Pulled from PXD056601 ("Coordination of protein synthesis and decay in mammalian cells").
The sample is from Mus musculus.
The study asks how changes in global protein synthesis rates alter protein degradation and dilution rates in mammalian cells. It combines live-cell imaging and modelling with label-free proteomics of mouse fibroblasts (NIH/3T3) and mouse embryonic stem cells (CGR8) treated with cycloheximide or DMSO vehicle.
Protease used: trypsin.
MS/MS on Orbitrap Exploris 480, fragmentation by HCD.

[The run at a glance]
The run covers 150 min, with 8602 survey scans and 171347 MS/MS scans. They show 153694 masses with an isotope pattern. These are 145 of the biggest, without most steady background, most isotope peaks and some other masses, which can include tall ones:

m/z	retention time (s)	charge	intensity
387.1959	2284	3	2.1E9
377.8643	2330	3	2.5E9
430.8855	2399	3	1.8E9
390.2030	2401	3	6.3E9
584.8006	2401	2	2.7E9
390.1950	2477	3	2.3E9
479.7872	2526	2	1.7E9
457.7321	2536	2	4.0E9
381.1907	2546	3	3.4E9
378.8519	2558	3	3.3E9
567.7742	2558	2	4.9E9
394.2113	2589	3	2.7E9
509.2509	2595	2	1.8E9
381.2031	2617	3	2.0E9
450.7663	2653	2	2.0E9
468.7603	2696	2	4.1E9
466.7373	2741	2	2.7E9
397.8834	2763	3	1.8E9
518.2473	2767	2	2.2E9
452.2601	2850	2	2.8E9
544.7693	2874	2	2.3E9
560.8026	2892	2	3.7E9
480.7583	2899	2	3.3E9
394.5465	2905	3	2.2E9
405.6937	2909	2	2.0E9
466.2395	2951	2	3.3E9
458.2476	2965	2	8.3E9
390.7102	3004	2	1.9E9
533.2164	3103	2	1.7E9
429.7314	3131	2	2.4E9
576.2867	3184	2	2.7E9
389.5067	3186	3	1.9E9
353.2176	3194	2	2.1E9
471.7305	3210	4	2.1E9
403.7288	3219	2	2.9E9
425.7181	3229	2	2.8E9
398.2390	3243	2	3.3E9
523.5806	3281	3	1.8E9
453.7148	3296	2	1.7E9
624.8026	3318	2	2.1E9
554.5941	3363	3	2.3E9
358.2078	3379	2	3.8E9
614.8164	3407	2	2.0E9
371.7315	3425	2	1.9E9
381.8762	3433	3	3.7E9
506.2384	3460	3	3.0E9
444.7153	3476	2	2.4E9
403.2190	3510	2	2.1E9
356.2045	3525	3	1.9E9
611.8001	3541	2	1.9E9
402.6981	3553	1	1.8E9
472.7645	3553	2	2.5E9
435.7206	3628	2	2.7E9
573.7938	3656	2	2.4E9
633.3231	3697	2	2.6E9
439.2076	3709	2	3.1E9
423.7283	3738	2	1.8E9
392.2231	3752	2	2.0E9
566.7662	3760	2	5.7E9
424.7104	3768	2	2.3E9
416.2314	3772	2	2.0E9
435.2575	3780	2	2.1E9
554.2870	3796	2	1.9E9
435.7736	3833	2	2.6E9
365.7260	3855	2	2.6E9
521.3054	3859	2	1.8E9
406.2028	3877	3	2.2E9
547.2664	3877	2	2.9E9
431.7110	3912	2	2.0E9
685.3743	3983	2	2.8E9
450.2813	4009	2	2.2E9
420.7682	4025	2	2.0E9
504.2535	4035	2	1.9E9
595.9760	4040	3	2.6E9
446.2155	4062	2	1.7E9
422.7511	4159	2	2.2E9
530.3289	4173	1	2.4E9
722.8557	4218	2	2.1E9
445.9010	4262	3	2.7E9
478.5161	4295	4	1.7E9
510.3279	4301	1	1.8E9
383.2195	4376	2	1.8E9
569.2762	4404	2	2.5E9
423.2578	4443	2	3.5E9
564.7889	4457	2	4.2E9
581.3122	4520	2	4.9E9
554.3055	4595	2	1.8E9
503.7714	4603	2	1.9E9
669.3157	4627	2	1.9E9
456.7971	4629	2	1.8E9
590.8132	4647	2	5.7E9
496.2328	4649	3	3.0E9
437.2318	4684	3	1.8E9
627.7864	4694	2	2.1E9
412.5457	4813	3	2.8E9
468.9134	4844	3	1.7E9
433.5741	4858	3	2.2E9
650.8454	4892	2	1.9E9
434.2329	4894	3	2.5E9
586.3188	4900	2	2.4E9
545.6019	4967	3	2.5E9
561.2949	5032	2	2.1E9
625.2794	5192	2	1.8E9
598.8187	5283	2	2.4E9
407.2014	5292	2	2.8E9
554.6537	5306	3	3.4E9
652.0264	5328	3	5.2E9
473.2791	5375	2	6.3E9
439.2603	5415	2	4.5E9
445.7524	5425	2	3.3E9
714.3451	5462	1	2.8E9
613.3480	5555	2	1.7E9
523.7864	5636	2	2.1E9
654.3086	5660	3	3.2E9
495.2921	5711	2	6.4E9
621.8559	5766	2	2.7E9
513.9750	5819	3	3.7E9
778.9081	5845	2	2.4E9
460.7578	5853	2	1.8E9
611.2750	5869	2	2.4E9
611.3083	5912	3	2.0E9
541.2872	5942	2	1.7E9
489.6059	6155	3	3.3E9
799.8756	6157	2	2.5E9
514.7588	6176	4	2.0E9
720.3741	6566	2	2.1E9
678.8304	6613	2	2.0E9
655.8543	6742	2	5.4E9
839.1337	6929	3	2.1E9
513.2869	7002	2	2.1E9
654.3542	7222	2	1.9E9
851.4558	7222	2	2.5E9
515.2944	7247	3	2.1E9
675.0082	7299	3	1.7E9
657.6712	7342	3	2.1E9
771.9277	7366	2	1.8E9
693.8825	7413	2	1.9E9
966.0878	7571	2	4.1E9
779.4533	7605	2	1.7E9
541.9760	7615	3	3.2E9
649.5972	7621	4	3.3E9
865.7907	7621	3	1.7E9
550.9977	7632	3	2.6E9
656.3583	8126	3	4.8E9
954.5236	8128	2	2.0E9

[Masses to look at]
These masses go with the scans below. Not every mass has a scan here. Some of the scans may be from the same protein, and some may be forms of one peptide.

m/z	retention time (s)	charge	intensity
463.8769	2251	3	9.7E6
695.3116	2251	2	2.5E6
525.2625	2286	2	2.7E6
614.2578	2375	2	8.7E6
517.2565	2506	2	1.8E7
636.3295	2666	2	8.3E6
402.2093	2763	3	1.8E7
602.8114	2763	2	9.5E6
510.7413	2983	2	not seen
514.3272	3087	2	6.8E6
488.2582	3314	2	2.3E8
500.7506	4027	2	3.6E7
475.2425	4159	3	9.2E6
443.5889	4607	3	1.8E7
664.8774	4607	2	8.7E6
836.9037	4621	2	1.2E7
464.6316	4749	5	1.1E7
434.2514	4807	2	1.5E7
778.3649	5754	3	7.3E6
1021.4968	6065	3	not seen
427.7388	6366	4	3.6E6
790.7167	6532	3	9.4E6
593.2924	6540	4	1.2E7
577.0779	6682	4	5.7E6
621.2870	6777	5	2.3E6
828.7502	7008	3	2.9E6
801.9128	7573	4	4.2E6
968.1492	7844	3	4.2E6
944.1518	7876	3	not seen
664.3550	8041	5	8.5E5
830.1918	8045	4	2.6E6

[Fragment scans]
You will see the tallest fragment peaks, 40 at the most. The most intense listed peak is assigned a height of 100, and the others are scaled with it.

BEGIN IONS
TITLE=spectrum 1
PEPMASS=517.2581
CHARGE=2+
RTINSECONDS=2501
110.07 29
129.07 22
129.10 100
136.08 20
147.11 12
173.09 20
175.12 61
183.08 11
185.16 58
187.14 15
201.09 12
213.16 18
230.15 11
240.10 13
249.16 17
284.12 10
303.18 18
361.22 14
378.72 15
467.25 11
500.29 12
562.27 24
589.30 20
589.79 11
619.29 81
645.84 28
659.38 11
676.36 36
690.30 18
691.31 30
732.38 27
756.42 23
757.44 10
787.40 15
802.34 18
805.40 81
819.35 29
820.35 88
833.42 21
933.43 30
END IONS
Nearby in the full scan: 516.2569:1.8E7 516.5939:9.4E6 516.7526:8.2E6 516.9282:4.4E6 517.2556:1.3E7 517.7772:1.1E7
Proposed peptide: EATLGSHYR
Reliability: very strong, 99%
Protein: FERM domain-containing protein 8 (Frmd8, Q3UFK8)
Fragment ions:
- y5, 619.29
- y1, 175.12
- Imm-H, 110.07
- y6, 732.38
- y7, 833.42
- a2, 173.09
- Imm-Y, 136.08
- b2, 201.09
- b2-H2O, 183.08
- b3-H2O, 284.12

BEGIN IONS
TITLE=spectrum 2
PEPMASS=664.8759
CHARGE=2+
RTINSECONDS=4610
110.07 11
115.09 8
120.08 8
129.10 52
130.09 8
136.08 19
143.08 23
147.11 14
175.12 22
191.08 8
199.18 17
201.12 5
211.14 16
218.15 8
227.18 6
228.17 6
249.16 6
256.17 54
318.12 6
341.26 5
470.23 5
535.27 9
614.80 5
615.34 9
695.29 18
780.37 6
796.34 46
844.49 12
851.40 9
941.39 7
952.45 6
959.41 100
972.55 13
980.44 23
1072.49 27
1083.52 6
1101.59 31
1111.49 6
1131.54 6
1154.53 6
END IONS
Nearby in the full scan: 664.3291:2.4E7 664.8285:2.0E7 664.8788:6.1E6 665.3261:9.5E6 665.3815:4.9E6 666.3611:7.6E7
Proposed peptide: VKEQSLENLIR
Reliability: strong, 90%
Protein: Diphthine methyl ester synthase (Dph5, Q9CWQ0)
Fragment ions:
- y9, 1101.59
- y1, 175.12
- b2-NH3, 211.14
- y8, 972.55
- y7, 844.49
- y10^2+, 615.34
- b2, 228.17
Likely co-fragmented peptide: RPTDYFAEMAK [z=2] - y1 147.11, y2 218.15, b4 470.23, b6 780.37, b7 851.40, b8 980.44, b9 1111.49

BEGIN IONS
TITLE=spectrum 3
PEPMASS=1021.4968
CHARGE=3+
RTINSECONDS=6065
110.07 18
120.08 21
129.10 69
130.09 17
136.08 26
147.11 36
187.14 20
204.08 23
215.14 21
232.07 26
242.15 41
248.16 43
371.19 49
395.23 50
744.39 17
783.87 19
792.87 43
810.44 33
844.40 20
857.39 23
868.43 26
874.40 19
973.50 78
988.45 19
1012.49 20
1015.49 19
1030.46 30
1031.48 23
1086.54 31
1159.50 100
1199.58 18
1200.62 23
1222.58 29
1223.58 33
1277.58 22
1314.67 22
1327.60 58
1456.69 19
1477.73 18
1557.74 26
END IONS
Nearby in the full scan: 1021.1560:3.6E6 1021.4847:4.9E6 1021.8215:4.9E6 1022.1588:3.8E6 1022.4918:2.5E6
Proposed peptide: C(cam)ALDLRDGEEPAKEYNNIYSTNIFTK via the M+1 peak
Reliability: very strong, 99%
Protein: Arylsulfatase B (Arsb, P50429)
Fragment ions:
- b10, 1159.50
- y8, 973.50
- y1-H2O, 129.10
- b12, 1327.60
- y3, 395.23
- y2, 248.16
- b14^2+, 792.87
- y1, 147.11
- y7, 810.44
- b9, 1030.46
- Imm-Y, 136.08
- b2, 232.07
- a2, 204.08
- y10, 1200.62
- y11, 1314.67
- b22^2+, 1277.58
- Imm-F, 120.08
- b7, 844.40
- precursor-NH3^3+, 1015.49
- b15^2+, 874.40
- b17^2+, 988.45
- b14-H2O^2+, 783.87
- y12, 1477.73
- y1-NH3, 130.09

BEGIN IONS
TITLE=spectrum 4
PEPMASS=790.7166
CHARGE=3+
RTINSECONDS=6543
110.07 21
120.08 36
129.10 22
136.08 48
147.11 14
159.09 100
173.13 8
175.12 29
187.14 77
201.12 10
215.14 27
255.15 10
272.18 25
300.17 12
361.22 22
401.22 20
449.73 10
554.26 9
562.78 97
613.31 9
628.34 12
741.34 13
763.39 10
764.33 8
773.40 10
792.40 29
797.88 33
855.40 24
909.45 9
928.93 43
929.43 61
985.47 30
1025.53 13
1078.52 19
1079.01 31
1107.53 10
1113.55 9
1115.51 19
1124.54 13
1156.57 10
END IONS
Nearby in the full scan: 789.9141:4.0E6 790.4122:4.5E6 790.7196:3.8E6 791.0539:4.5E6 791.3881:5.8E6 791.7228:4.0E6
Proposed peptide: TLWLFDINQDPEERHDVSR
Reliability: very strong, 99%
Protein: Arylsulfatase B (Arsb, P50429)
Fragment ions:
- Imm-W, 159.09
- y9^2+, 562.78
- a2, 187.14
- y15^2+ iso1, 929.43
- y15^2+, 928.93
- Imm-F, 120.08
- y13^2+, 797.88
- y16^2+, 985.47
- y1, 175.12
- b2, 215.14
- internal LW-CO, 272.18
- y14^2+, 855.40
- y3, 361.22
- Imm-H, 110.07
- b3, 401.22
- y17^2+, 1078.52
- y9, 1124.54
- y12^2+, 741.34
- internal LW, 300.17
- y9-NH3, 1107.53
- y7^2+, 449.73
- y9-NH3^2+, 554.26
- y5, 613.31
- internal PEERHD, 764.33

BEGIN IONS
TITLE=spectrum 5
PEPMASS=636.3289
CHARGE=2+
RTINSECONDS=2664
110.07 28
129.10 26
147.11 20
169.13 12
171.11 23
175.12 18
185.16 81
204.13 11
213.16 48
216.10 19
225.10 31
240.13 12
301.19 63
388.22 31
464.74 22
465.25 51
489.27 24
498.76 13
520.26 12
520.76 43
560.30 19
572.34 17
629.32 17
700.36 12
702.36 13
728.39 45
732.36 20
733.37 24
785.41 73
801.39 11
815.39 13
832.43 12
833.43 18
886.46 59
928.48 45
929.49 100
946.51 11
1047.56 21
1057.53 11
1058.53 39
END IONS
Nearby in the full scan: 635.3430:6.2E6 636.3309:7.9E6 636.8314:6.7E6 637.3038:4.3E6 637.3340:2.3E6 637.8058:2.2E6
Proposed peptide: LGSQTGPAATSPGK
Reliability: strong, 90%
Protein: Rho GTPase-activating protein 22 (Arhgap22, Q8BL80)
Fragment ions:
- y9, 785.41
- y3, 301.19
- y10, 886.46
- y8, 728.39
- y4, 388.22
- y1-H2O, 129.10
- y5, 489.27
- b2, 171.11
- y1, 147.11
- y6, 560.30
- y11-H2O^2+, 498.76
- b3-H2O, 240.13
- y2, 204.13

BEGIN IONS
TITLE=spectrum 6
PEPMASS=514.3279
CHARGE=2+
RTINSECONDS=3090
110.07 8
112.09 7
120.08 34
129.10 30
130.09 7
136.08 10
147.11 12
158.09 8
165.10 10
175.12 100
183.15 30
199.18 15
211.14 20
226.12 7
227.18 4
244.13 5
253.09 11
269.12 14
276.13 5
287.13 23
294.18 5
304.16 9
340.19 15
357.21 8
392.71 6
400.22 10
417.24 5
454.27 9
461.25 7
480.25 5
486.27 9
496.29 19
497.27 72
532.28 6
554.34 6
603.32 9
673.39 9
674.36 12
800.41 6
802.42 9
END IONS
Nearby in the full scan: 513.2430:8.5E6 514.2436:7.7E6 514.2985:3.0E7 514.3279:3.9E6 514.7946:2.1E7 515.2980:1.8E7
Proposed peptide: not identified

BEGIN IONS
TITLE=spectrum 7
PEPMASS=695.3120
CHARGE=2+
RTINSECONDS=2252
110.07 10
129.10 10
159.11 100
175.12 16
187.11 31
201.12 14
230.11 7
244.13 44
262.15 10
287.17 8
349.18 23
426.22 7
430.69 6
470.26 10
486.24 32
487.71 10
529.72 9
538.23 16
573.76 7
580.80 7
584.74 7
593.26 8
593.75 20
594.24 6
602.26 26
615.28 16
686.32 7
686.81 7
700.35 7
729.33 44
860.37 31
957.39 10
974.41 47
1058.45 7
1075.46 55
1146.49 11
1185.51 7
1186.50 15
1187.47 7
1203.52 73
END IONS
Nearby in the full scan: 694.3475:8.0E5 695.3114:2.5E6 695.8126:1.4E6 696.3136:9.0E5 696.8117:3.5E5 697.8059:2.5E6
Proposed peptide: SVGATNMNEHSSR
Reliability: very strong, 99%
Protein: Kinesin-like protein KIF3A (Kif3a, P28741) (or a close relative)
Fragment ions:
- a2, 159.11
- y11, 1203.52
- y9, 1075.46
- y8, 974.41
- y6, 729.33
- b3, 244.13
- y4, 486.24
- y7, 860.37
- b2, 187.11
- y11^2+, 602.26
- y3, 349.18
- y11-NH3^2+, 593.75
- y5, 615.28
- y9^2+, 538.23
- y1, 175.12
- y11-NH3, 1186.50
- y10, 1146.49
- Imm-H, 110.07
- y2, 262.15
- y8-NH3, 957.39
- y8^2+, 487.71
- y9-NH3^2+, 529.72
- y11-H2O^2+, 593.26
- internal GAT, 230.11
- y11-H2O, 1185.51
- y7^2+, 430.69

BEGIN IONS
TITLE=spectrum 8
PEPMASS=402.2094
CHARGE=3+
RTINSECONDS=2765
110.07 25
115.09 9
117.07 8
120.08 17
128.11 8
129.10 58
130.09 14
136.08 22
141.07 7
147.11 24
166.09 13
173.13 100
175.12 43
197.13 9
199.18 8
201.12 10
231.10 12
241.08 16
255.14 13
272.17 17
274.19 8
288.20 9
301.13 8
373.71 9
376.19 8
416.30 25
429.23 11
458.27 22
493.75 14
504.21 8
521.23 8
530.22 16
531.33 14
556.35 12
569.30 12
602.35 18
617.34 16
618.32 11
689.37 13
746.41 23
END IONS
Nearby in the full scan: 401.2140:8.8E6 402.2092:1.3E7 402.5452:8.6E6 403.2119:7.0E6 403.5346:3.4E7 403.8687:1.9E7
Proposed peptide: SIEEGSADLRK
Reliability: very strong, 99%
Protein: Rho GTPase-activating protein 22 (Arhgap22, Q8BL80)
Fragment ions:
- a2, 173.13
- y1-H2O, 129.10
- y3, 416.30
- y1, 147.11
- y7, 746.41
- y5, 602.35
- y9-H2O^2+, 493.75
- y4, 531.33
- y1-NH3, 130.09
- y8-H2O^2+, 429.23
- b2, 201.12
- y7^2+, 373.71

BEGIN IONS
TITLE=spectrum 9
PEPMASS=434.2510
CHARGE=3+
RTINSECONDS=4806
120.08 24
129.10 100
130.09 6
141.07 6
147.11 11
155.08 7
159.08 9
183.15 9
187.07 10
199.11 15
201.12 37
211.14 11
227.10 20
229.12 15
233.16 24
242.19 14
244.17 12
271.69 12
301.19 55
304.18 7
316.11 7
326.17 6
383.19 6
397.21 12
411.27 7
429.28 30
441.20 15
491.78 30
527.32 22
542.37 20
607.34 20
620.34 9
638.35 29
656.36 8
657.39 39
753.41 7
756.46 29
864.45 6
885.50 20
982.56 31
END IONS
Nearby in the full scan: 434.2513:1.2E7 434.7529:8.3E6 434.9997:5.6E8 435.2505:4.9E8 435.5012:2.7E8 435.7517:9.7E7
Proposed peptide: unknown
Several fragments fit a peptide of similar m/z: VEGEIKVPEVDIKGPK [z=4] - y1 147.11, b2 229.12, y2 244.17, y3 301.19, y4 429.28, y5 542.37, b6 656.36, y6 657.39, y7 756.46, y8 885.50, y9 982.56

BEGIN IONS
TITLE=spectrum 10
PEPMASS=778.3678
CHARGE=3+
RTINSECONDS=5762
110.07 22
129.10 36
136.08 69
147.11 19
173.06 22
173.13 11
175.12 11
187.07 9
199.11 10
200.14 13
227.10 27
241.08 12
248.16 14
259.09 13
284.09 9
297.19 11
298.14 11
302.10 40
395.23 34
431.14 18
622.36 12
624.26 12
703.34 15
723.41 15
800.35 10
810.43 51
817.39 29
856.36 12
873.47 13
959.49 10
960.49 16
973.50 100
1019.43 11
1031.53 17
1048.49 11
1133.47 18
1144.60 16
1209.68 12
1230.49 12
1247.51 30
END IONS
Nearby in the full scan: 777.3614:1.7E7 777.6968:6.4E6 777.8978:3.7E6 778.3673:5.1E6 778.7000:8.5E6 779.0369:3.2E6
Proposed peptide: DGEEPAKEYNNIYSTNIFTK
Reliability: very strong, 99%
Protein: Arylsulfatase B (Arsb, P50429)
Fragment ions:
- y8, 973.50
- Imm-Y, 136.08
- y7, 810.43
- b3, 302.10
- y1-H2O, 129.10
- y3, 395.23
- b11, 1247.51
- internal EP, 227.10
- b2, 173.06
- y1, 147.11
- b4, 431.14
- b10, 1133.47
- internal PAKEYN, 703.34
- y2, 248.16
- internal AK, 200.14
- internal EE, 259.09
- b11^2+, 624.26
- b8, 856.36
- b11-NH3, 1230.49
- internal EE-H2O, 241.08
- y5, 622.36
- internal PAK, 297.19
- internal EPA, 298.14
- b9, 1019.43
- internal EP-CO, 199.11
- b3-H2O, 284.09
- internal GE, 187.07

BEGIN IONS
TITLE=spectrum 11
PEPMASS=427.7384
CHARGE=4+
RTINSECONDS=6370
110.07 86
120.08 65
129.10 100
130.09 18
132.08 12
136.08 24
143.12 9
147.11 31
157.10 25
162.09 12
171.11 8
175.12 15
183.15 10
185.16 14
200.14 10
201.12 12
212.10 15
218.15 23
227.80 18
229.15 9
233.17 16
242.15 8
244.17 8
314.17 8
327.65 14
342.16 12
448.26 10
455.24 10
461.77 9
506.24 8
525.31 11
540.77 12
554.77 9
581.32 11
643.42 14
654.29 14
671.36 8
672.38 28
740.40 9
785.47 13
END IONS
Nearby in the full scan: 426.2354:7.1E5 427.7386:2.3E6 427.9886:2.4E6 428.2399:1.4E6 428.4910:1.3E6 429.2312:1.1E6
Proposed peptide: GVIPNSFAHIFGHIAK
Reliability: very strong, 99%
Protein: Kinesin-like protein KIF3A (Kif3a, P28741)
Fragment ions:
- a2, 129.10
- Imm-H, 110.07
- Imm-F, 120.08
- y1, 147.11
- y6, 672.38
- b2, 157.10
- y2, 218.15
- y1-NH3, 130.09
- internal PN, 212.10
- y7, 785.47
- y2-NH3, 201.12
- internal FGH, 342.16
- y5, 525.31
- y2-H2O, 200.14
- internal HIFG, 455.24
- y8^2+, 461.77
- y12^2+, 671.36

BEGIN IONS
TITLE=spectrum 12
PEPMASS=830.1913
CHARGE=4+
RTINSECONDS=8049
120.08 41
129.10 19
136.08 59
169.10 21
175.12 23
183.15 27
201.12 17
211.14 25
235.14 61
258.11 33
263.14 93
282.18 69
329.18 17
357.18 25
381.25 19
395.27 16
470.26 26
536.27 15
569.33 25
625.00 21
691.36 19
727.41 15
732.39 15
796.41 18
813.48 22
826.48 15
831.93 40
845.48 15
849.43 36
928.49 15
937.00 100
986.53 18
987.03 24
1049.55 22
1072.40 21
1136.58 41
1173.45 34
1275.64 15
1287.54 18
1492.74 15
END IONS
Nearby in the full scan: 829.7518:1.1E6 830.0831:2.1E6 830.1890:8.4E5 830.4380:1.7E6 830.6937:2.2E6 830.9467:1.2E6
Proposed peptide: AADVLVYLADDTVVPLAVENLSSISAHELHR
Reliability: very strong, 99%
Protein: FERM domain-containing protein 8 (Frmd8, Q3UFK8)
Fragment ions:
- y17^2+, 937.00
- internal VY, 263.14
- internal PLA, 282.18
- internal VY-CO, 235.14
- Imm-Y, 136.08
- y10, 1136.58
- y15^2+, 831.93
- y7, 849.43
- b3, 258.11
- internal PL-CO, 183.15
- b5, 470.26
- b6, 569.33
- b4, 357.18
- internal PL, 211.14
- y18^2+ iso1, 987.03
- y1, 175.12
- y9, 1049.55
- y17^3+, 625.00
- internal VPLA, 381.25
- y5, 691.36
- y14^2+, 796.41
- y18^2+, 986.53
- a4, 329.18
- internal TV, 201.12
- b8, 845.48
- y17-NH3^2+, 928.49
- b7, 732.39
- y13, 1492.74

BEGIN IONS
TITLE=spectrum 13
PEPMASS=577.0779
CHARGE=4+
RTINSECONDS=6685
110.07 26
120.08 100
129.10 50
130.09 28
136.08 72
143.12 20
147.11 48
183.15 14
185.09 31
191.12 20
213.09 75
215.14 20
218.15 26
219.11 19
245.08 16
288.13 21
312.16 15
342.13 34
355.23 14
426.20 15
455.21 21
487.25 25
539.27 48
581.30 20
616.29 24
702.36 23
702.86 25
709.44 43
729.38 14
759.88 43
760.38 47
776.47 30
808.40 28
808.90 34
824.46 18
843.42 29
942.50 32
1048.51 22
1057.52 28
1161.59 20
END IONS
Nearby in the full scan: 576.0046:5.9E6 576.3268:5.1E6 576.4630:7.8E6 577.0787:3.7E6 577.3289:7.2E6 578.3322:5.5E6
Proposed peptide: FRLENGKEELALYQIQLLK
Reliability: weak, 60%
Alternatives: TLAPETFQGLVKLHALYLYK (very weak, 10%)
The fragments do not clearly separate these candidates.
Protein: Bifunctional coenzyme A synthase (Coasy, Q9DBL7), if the peptide is right
Fragment ions, assuming the first:
- Imm-F, 120.08
- Imm-Y, 136.08
- y1-H2O, 129.10
- y1, 147.11
- y1-NH3, 130.09

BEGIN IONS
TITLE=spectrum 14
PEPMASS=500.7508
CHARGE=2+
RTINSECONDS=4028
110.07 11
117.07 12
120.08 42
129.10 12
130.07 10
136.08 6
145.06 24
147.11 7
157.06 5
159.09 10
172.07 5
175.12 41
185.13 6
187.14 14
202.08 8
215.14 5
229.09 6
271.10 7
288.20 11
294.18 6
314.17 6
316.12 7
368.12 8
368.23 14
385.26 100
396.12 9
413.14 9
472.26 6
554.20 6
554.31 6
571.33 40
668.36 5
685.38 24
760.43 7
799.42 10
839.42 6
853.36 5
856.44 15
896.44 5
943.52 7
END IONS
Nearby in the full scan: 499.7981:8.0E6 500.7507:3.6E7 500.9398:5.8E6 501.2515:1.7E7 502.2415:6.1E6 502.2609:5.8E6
Proposed peptide: SGGNNWPLR
Reliability: very strong, 99%
Protein: Arylsulfatase B (Arsb, P50429)
Fragment ions:
- y3, 385.26
- y1, 175.12
- y4, 571.33
- y5, 685.38
- b2, 145.06
- y7, 856.44
- y3-NH3, 368.23
- a2, 117.07
- y2, 288.20
- y6, 799.42
- Imm-W, 159.09
- b5-NH3, 413.14
- b3, 202.08
- b4, 316.12
- y4-NH3, 554.31
- internal NN, 229.09
- y7-NH3, 839.42
- internal GN, 172.07
- y8-NH3, 896.44

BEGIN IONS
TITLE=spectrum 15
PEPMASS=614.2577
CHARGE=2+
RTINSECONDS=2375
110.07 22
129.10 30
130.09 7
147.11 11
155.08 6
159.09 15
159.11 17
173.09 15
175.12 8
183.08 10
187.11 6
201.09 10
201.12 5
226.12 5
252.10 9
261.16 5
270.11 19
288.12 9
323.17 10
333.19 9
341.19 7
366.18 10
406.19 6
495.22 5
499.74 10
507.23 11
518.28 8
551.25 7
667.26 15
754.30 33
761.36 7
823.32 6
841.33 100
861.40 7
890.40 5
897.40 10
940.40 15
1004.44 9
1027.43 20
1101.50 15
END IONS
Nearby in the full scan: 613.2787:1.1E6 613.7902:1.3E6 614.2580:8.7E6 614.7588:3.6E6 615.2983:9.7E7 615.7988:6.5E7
Proposed peptide: EASVSSC(cam)TAC(cam)R
Reliability: very strong, 99%
Protein: Rho GTPase-activating protein 22 (Arhgap22, Q8BL80)
Fragment ions:
- y7, 841.33
- y6, 754.30
- y9, 1027.43
- b3-H2O, 270.11
- internal SV-CO, 159.11
- y8, 940.40
- y5, 667.26
- a2, 173.09
- y4, 507.23
- b2-H2O, 183.08
- b2, 201.09
- b3, 288.12
- y1, 175.12
- internal SV, 187.11
- y3, 406.19
- y7-H2O, 823.32

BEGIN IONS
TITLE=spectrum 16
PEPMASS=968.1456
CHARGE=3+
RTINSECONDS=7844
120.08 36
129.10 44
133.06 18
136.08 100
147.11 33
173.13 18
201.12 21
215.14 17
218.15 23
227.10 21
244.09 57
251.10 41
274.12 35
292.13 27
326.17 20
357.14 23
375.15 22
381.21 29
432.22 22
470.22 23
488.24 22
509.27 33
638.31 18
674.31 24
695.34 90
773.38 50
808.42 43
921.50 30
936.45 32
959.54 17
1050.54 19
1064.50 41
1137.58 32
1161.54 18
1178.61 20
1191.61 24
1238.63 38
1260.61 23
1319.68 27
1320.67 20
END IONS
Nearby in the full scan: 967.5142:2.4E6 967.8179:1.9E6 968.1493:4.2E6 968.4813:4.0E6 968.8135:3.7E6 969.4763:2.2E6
Proposed peptide: ATDSLPGKFEDVYQLTSELLGEGAYAK
Reliability: very strong, 99%
Protein: MAP kinase-interacting serine/threonine-protein kinase 1 (Mknk1, O08605)
Fragment ions:
- Imm-Y, 136.08
- y7, 695.34
- internal GEG, 244.09
- y1-H2O, 129.10
- y8, 808.42
- y12, 1238.63
- Imm-F, 120.08
- y1, 147.11
- y5, 509.27
- y11, 1137.58
- y9, 921.50
- y3, 381.21
- internal YQ, 292.13
- internal PGKFED, 674.31
- b5-H2O, 470.22
- y2, 218.15
- b4-H2O, 357.14
- b12, 1260.61
- b4, 375.15
- b5, 488.24
- y2-NH3, 201.12
- y10, 1050.54
- y6, 638.31
- b11, 1161.54
- internal LT, 215.14

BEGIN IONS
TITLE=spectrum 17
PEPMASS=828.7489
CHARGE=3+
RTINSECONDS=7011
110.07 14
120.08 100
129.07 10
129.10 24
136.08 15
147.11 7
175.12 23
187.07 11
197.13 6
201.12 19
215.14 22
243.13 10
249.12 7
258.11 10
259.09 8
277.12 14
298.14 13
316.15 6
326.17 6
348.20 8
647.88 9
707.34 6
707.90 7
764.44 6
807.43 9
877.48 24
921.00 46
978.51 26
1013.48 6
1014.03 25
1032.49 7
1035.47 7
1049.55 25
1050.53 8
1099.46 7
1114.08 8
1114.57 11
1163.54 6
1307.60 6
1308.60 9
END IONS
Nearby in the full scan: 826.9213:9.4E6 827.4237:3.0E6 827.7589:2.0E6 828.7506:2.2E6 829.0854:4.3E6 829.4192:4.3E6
Proposed peptide: AGEEAADSPELPRDVVNVVFVDR
Reliability: strong, 90%
Protein: Ferredoxin-2, mitochondrial (Fdx2, Q9CPW2)
Fragment ions:
- Imm-F, 120.08
- y16^2+, 921.00
- y17^2+, 978.51
- y19^2+, 1049.55
- y18^2+, 1014.03
- y15^2+, 877.48
- y1, 175.12
- internal EL-CO, 215.14
- internal GE, 187.07
- b2, 129.07
- internal EL, 243.13
- b3, 258.11
- internal EE, 259.09
- y12^2+, 707.90
- y13^2+, 764.44

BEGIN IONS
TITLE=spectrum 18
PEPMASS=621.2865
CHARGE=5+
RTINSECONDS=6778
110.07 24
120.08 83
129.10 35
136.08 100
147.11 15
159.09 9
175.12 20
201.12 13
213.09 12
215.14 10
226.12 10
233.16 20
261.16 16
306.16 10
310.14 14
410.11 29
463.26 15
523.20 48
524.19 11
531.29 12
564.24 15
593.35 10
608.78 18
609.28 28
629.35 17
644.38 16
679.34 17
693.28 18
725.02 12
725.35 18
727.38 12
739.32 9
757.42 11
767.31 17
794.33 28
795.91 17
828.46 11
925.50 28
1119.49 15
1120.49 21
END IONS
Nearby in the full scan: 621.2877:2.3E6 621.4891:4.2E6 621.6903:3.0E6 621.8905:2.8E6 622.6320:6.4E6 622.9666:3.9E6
Proposed peptide: C(pyrocam)HELPFYGC(cam)AFFHGEVDKPAQGFLHR
Reliability: weak, 40%
Protein: FERM domain-containing protein 8 (Frmd8, Q3UFK8), if the peptide is right
Fragment ions:
- Imm-Y, 136.08
- Imm-F, 120.08
- b4, 523.20
- b3, 410.11
- y8, 925.50
- Imm-H, 110.07
- internal FL-CO, 233.16
- y1, 175.12
- y19^3+ iso1, 725.35
- y5, 629.35
- y14^2+, 795.91
- b6, 767.31
- internal FL, 261.16
- y8^2+, 463.26
- y13^2+, 727.38
- y19^3+, 725.02

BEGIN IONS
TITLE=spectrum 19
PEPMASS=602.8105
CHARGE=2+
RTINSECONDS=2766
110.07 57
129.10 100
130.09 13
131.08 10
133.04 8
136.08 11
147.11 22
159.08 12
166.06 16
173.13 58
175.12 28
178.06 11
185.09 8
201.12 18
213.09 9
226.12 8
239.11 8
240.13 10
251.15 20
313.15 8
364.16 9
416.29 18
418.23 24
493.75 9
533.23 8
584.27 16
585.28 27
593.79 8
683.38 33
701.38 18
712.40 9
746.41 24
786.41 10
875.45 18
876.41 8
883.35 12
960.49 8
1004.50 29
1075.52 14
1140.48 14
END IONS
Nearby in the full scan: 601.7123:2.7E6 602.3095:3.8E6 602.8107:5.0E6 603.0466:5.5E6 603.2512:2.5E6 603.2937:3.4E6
The same neutral mass as scan 8, in a different charge state and at about the same time. Shared peaks include that scan's b2, y1, y3 and y7.
Proposed peptide: SIEEGSADLRK
Reliability: very strong, 99%
Protein: Rho GTPase-activating protein 22 (Arhgap22, Q8BL80)
Fragment ions:
- y1-H2O, 129.10
- a2, 173.13
- y9, 1004.50
- y7, 746.41
- y1, 147.11
- y3, 416.29
- y8, 875.45
- b2, 201.12
- y1-NH3, 130.09
- y9-H2O^2+, 493.75

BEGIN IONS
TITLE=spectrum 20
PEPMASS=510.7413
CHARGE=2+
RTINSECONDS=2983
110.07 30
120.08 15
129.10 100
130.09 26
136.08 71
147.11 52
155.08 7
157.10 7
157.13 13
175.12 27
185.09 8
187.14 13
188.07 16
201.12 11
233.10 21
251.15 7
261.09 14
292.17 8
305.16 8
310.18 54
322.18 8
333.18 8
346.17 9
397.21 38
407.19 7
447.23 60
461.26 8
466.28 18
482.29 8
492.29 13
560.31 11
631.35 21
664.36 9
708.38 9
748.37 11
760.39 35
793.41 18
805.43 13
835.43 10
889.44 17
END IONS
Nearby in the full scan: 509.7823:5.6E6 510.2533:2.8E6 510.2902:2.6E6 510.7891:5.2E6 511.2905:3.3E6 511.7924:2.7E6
Proposed peptide: MEEANLASR
Reliability: very strong, 99%
Protein: Splicing factor, arginine/serine-rich 19 (Scaf1, Q5U4C3)
Fragment ions:
- y7, 760.39
- y1, 175.12
- y6, 631.35
- a2, 233.10
- y8, 889.44
- b2, 261.09
- y5, 560.31
- y3, 333.18

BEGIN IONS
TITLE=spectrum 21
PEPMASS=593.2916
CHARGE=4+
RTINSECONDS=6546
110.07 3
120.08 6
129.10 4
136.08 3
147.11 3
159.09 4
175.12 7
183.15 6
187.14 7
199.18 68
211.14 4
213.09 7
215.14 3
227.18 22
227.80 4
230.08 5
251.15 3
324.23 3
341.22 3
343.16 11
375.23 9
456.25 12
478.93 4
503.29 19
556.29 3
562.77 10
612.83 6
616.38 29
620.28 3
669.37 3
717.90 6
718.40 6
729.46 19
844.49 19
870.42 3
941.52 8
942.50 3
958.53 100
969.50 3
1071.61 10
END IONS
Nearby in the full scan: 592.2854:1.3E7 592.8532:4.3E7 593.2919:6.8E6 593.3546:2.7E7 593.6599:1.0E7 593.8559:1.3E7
The same neutral mass as scan 4, at another charge and at about the same time. Recurring here: scan 4's b2, y1 and y9^2+.
Proposed peptide: TLWLFDINQDPEERHDVSR
Reliability: weak, 60%
Protein: Arylsulfatase B (Arsb, P50429), if the peptide is right
Fragment ions:
- y9^2+, 562.77
- a2, 187.14
- y1, 175.12
- Imm-F, 120.08
- Imm-W, 159.09
- b14-H2O^2+, 870.42
- Imm-H, 110.07
- y10^2+, 620.28
- b2, 215.14
Likely co-fragmented peptide: IINDLLQSLR [z=2] - b2 227.18, b3 341.22, y3 375.23, b4 456.25, y4 503.29, y5 616.38, y6 729.46, y7 844.49, y8 958.53, y9 1071.61

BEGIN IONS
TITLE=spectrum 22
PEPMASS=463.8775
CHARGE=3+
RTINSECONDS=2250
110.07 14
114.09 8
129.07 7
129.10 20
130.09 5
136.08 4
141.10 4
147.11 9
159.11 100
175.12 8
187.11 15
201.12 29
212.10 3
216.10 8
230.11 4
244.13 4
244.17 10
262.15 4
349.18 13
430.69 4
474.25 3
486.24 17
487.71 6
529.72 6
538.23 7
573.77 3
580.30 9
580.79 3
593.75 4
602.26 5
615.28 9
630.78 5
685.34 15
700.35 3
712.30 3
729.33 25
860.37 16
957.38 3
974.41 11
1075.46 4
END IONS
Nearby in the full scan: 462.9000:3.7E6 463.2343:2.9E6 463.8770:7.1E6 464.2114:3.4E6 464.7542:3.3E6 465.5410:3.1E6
Same neutral mass as scan 7, in a different charge state and at about the same time. Shared peaks include that scan's y6, y7, y7^2+, y8, y8^2+, y9, y9^2+ and y11^2+.
Proposed peptide: SVGATNMNEHSSR
Reliability: very strong, 99%
Protein: Kinesin-like protein KIF3A (Kif3a, P28741) (or a close relative)
Fragment ions:
- a2, 159.11
- y6, 729.33
- y4, 486.24
- y7, 860.37
- b2, 187.11
- Imm-H, 110.07
- y3, 349.18
- y8, 974.41
- y5, 615.28
- internal TN, 216.10
- y1, 175.12
- y9^2+, 538.23
- internal GA, 129.07
- y9-NH3^2+, 529.72
- y8^2+, 487.71
- y11^2+, 602.26
- y11-NH3^2+, 593.75
- b3, 244.13
- y2, 262.15
- y7^2+, 430.69
- y9, 1075.46
- internal GAT, 230.11
- y6-NH3, 712.30
- internal GAT-H2O, 212.10
- y8-NH3, 957.38

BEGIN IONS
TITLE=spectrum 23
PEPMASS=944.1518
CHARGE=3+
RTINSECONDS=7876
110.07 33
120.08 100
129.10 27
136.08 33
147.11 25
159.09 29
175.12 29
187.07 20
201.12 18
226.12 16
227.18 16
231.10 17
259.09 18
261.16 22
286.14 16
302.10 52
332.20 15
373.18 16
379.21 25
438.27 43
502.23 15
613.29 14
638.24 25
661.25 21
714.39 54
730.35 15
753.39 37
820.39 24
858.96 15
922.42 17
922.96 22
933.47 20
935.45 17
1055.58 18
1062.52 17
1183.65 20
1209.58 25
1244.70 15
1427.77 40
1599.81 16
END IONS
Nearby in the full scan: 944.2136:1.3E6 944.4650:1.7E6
Proposed peptide: DADVSDVAFLVVGDPFGATTHSDLILR
Reliability: strong, 90%
Protein: Diphthine methyl ester synthase (Dph5, Q9CWQ0)
Fragment ions:
- Imm-F, 120.08
- y13^2+, 714.39
- b3, 302.10
- y13, 1427.77
- Imm-H, 110.07
- y1, 175.12
- y11, 1183.65
- b2, 187.07
- y9, 1055.58
- y15, 1599.81
- internal ADV, 286.14
- internal AFL, 332.20

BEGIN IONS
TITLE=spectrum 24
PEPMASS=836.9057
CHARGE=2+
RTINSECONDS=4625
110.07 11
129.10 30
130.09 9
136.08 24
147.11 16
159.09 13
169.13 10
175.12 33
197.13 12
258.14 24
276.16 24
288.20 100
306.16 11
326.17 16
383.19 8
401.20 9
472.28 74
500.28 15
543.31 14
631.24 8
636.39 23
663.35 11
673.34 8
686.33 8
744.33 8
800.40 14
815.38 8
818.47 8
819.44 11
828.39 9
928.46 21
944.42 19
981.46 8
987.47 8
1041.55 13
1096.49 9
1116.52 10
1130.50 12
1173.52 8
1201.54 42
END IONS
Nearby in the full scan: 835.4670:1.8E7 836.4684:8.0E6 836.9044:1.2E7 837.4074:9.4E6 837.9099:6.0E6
Proposed peptide: KGEELEEEWAPVEK
Reliability: very strong, 99%
Protein: Adipocyte enhancer-binding protein 1 (Aebp1, Q640N1)
Fragment ions:
- y4, 472.28
- b10, 1201.54
- y1-H2O, 129.10
- y2, 276.16
- y2-H2O, 258.14
- b8, 944.42
- internal PVE, 326.17
- y1, 147.11
- y5, 543.31
- Imm-W, 159.09
- b9, 1130.50
- internal PV, 197.13
- internal PV-CO, 169.13
- y9, 1116.52
- precursor-NH3^2+, 828.39
- y1-NH3, 130.09
- y8, 987.47
- b6, 686.33
- b7, 815.38

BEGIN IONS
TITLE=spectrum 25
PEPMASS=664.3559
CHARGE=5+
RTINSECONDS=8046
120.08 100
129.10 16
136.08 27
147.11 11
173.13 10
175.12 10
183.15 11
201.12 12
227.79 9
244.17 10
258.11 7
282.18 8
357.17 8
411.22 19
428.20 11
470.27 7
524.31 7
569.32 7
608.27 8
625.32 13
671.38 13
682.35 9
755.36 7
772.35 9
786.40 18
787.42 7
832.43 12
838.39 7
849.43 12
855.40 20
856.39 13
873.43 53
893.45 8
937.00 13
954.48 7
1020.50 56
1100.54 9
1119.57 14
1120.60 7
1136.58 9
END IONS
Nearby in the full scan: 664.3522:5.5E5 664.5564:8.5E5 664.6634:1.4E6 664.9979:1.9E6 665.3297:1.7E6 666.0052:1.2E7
The same neutral mass as scan 12, in a different charge state and at about the same time. Shared peaks include scan 12's b3, b4, b5, y1, y7, y10 and y17^2+.
Proposed peptide: AADVLVYLADDTVVPLAVENLSSISAHELHR
Reliability: strong, 90%
Protein: FERM domain-containing protein 8 (Frmd8, Q3UFK8)
Fragment ions:
- Imm-Y, 136.08
- y10-NH3, 1119.57
- y17^2+, 937.00
- y7, 849.43
- y1, 175.12
- y12^2+, 682.35
- y10, 1136.58
- b4, 357.17
- internal PLA, 282.18
- b3, 258.11
- y14-H2O^2+, 787.42
- b5, 470.27

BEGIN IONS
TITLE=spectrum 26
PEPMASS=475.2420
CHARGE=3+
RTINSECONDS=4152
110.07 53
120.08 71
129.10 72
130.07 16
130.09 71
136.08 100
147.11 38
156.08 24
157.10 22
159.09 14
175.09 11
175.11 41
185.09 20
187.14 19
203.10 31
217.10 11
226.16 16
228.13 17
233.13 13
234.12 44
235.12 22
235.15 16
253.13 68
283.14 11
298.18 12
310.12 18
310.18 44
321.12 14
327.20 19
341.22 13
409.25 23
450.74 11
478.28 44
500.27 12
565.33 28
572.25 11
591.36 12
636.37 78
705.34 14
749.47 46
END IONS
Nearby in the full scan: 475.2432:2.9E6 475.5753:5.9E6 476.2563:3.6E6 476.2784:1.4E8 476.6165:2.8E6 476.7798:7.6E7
Proposed peptide: NFYVDGHIPKPH
Reliability: very strong, 99%
Protein: Ferredoxin-2, mitochondrial (Fdx2, Q9CPW2)
Fragment ions:
- Imm-Y, 136.08
- Imm-F, 120.08
- y2, 253.13
- Imm-H, 110.07
- y4, 478.28
- a2, 234.12
- y1, 156.08
- y2-H2O, 235.12
- internal DGH, 310.12
- y9^2+, 500.27
- y5, 591.36
- y8^2+, 450.74

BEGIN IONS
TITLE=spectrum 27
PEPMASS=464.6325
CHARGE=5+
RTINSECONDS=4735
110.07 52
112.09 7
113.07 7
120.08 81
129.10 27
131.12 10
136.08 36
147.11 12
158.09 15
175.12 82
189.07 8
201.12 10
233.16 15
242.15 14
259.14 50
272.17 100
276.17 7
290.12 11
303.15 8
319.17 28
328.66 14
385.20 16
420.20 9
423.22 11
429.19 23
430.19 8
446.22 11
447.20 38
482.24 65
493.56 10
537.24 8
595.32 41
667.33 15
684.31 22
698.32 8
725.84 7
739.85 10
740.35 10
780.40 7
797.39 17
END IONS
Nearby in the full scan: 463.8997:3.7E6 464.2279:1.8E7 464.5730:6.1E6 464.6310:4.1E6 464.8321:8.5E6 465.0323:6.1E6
Proposed peptide: LQYYHEHSVPSHFPPLDPR
Reliability: weak, 60%
Protein: Arylsulfatase B (Arsb, P50429), if the peptide is right
Fragment ions:
- y2, 272.17
- y1, 175.12
- Imm-F, 120.08
- Imm-H, 110.07
- Imm-Y, 136.08
- y1-NH3, 158.09
- b2, 242.15
- internal PPLD, 423.22
- b12^2+ iso1, 740.35
- b12^2+, 739.85
- b12^3+, 493.56
- Imm-R-NH3, 112.09
Likely co-fragmented peptide: VGDHQFLLYSGR [z=3] - y3 319.17, y4 482.24, b5 537.24, y5 595.32, b6 684.31, b7 797.39

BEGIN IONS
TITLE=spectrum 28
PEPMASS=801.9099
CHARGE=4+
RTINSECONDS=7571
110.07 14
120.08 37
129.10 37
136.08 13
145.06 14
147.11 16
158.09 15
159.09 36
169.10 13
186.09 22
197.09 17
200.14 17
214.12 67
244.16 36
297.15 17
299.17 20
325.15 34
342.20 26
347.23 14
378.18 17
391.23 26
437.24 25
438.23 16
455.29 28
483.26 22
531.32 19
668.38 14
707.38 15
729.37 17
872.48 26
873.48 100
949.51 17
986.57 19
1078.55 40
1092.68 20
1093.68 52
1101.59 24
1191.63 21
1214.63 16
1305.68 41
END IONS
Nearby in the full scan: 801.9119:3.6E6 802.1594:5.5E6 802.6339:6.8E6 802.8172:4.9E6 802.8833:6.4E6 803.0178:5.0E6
Proposed peptide: SGATQPPHVVFVLADDLGWNDLGFHGSVIR
Reliability: weak, 60%
Protein: Arylsulfatase B (Arsb, P50429), if the peptide is right
Fragment ions:
- Imm-F, 120.08
- Imm-W, 159.09
- y8, 872.48
- y5, 531.32
- y13^2+, 729.37
- y11, 1214.63
- y1-NH3, 158.09
- b2, 145.06
- Imm-H, 110.07
- y6, 668.38

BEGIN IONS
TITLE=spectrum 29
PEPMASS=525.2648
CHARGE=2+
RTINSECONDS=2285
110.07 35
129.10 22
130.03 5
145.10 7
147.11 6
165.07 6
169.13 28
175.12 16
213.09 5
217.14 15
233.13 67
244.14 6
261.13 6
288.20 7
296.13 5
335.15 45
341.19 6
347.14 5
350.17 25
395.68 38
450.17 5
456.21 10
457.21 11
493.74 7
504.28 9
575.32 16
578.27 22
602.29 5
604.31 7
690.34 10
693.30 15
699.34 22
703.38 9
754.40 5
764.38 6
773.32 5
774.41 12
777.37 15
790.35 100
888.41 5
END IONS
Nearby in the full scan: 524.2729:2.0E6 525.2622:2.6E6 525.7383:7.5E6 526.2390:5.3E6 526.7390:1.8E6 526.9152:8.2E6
Proposed peptide: TGHWLNHGK
Reliability: strong, 90%
Protein: N(6)-adenosine-methyltransferase catalytic subunit METTL3 (Mettl3, Q8C3P7)
Fragment ions:
- Imm-H, 110.07
- y1-H2O, 129.10
- y1, 147.11
- y3, 341.19
- y6, 754.40
- b3, 296.13
Likely co-fragmented peptide: M(ox)LPDKDC(cam)R [z=2] - y1 175.12, b2 261.13, y2 335.15, y3 450.17, y4 578.27, y5 693.30, y6 790.35

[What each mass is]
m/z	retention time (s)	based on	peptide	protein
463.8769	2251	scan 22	SVGATNMNEHSSR	Kif3a (or a close relative)
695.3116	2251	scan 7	SVGATNMNEHSSR	Kif3a (or a close relative)
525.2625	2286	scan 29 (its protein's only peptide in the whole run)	TGHWLNHGK	Mettl3 (rests on one peptide)
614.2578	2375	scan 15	EASVSSC(cam)TAC(cam)R	Arhgap22
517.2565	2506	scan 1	EATLGSHYR	Frmd8
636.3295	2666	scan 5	LGSQTGPAATSPGK	Arhgap22
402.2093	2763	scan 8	SIEEGSADLRK	Arhgap22
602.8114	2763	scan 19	SIEEGSADLRK	Arhgap22
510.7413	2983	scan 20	MEEANLASR	Scaf1
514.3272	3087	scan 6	unknown	-
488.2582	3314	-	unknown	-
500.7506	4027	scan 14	SGGNNWPLR	Arsb
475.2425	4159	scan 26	NFYVDGHIPKPH	Fdx2
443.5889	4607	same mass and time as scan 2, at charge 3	VKEQSLENLIR	Dph5
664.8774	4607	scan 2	VKEQSLENLIR	Dph5
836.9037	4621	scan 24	KGEELEEEWAPVEK	Aebp1
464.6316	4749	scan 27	LQYYHEHSVPSHFPPLDPR (uncertain)	Arsb, if the peptide is right
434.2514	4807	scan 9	unknown	-
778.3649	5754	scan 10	DGEEPAKEYNNIYSTNIFTK	Arsb
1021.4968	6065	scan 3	C(cam)ALDLRDGEEPAKEYNNIYSTNIFTK via the M+1 peak	Arsb
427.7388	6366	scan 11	GVIPNSFAHIFGHIAK	Kif3a
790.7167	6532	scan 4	TLWLFDINQDPEERHDVSR	Arsb
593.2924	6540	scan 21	TLWLFDINQDPEERHDVSR (uncertain)	Arsb, if the peptide is right
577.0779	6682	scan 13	FRLENGKEELALYQIQLLK (uncertain)	Coasy, if the peptide is right
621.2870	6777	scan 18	C(pyrocam)HELPFYGC(cam)AFFHGEVDKPAQGFLHR (only a guess)	Frmd8, if the peptide is right
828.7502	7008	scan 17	AGEEAADSPELPRDVVNVVFVDR	Fdx2
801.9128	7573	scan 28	SGATQPPHVVFVLADDLGWNDLGFHGSVIR (uncertain)	Arsb, if the peptide is right
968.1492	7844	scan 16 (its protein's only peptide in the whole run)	ATDSLPGKFEDVYQLTSELLGEGAYAK	Mknk1 (rests on one peptide)
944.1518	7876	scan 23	DADVSDVAFLVVGDPFGATTHSDLILR	Dph5
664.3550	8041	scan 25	AADVLVYLADDTVVPLAVENLSSISAHELHR	Frmd8
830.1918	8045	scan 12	AADVLVYLADDTVVPLAVENLSSISAHELHR	Frmd8

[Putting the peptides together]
- Scans 1, 12 and 25: 2 peptides of FERM domain-containing protein 8 (Frmd8, Q3UFK8). These scans cover residues 29-59 and 248-256 of its 466 residues. Scan 18 may belong here too.
- Scans 2 and 23: 2 peptides of Diphthine methyl ester synthase (Dph5, Q9CWQ0). These scans cover residues 71-97 and 167-177 of its 281 residues.
- Scans 3, 4, 10 and 14: 4 peptides of Arylsulfatase B (Arsb, P50429). These scans cover residues 193-218, 308-316 and 472-490 of its 534 residues. Scans 21, 27 and 28 may belong here too.
- Scans 5, 8, 15 and 19: 3 peptides of Rho GTPase-activating protein 22 (Arhgap22, Q8BL80). These scans cover residues 414-427, 527-537 and 627-637 of its 702 residues.
- Scans 7, 11 and 22: 2 peptides of Kinesin-like protein KIF3A (Kif3a, P28741). These scans cover residues 121-136 and 207-219 of its 701 residues. 1 of the peptides could also come from a close relative.
- Scans 17 and 26: 2 peptides of Ferredoxin-2, mitochondrial (Fdx2, Q9CPW2). These scans cover residues 44-66 and 163-174 of its 174 residues.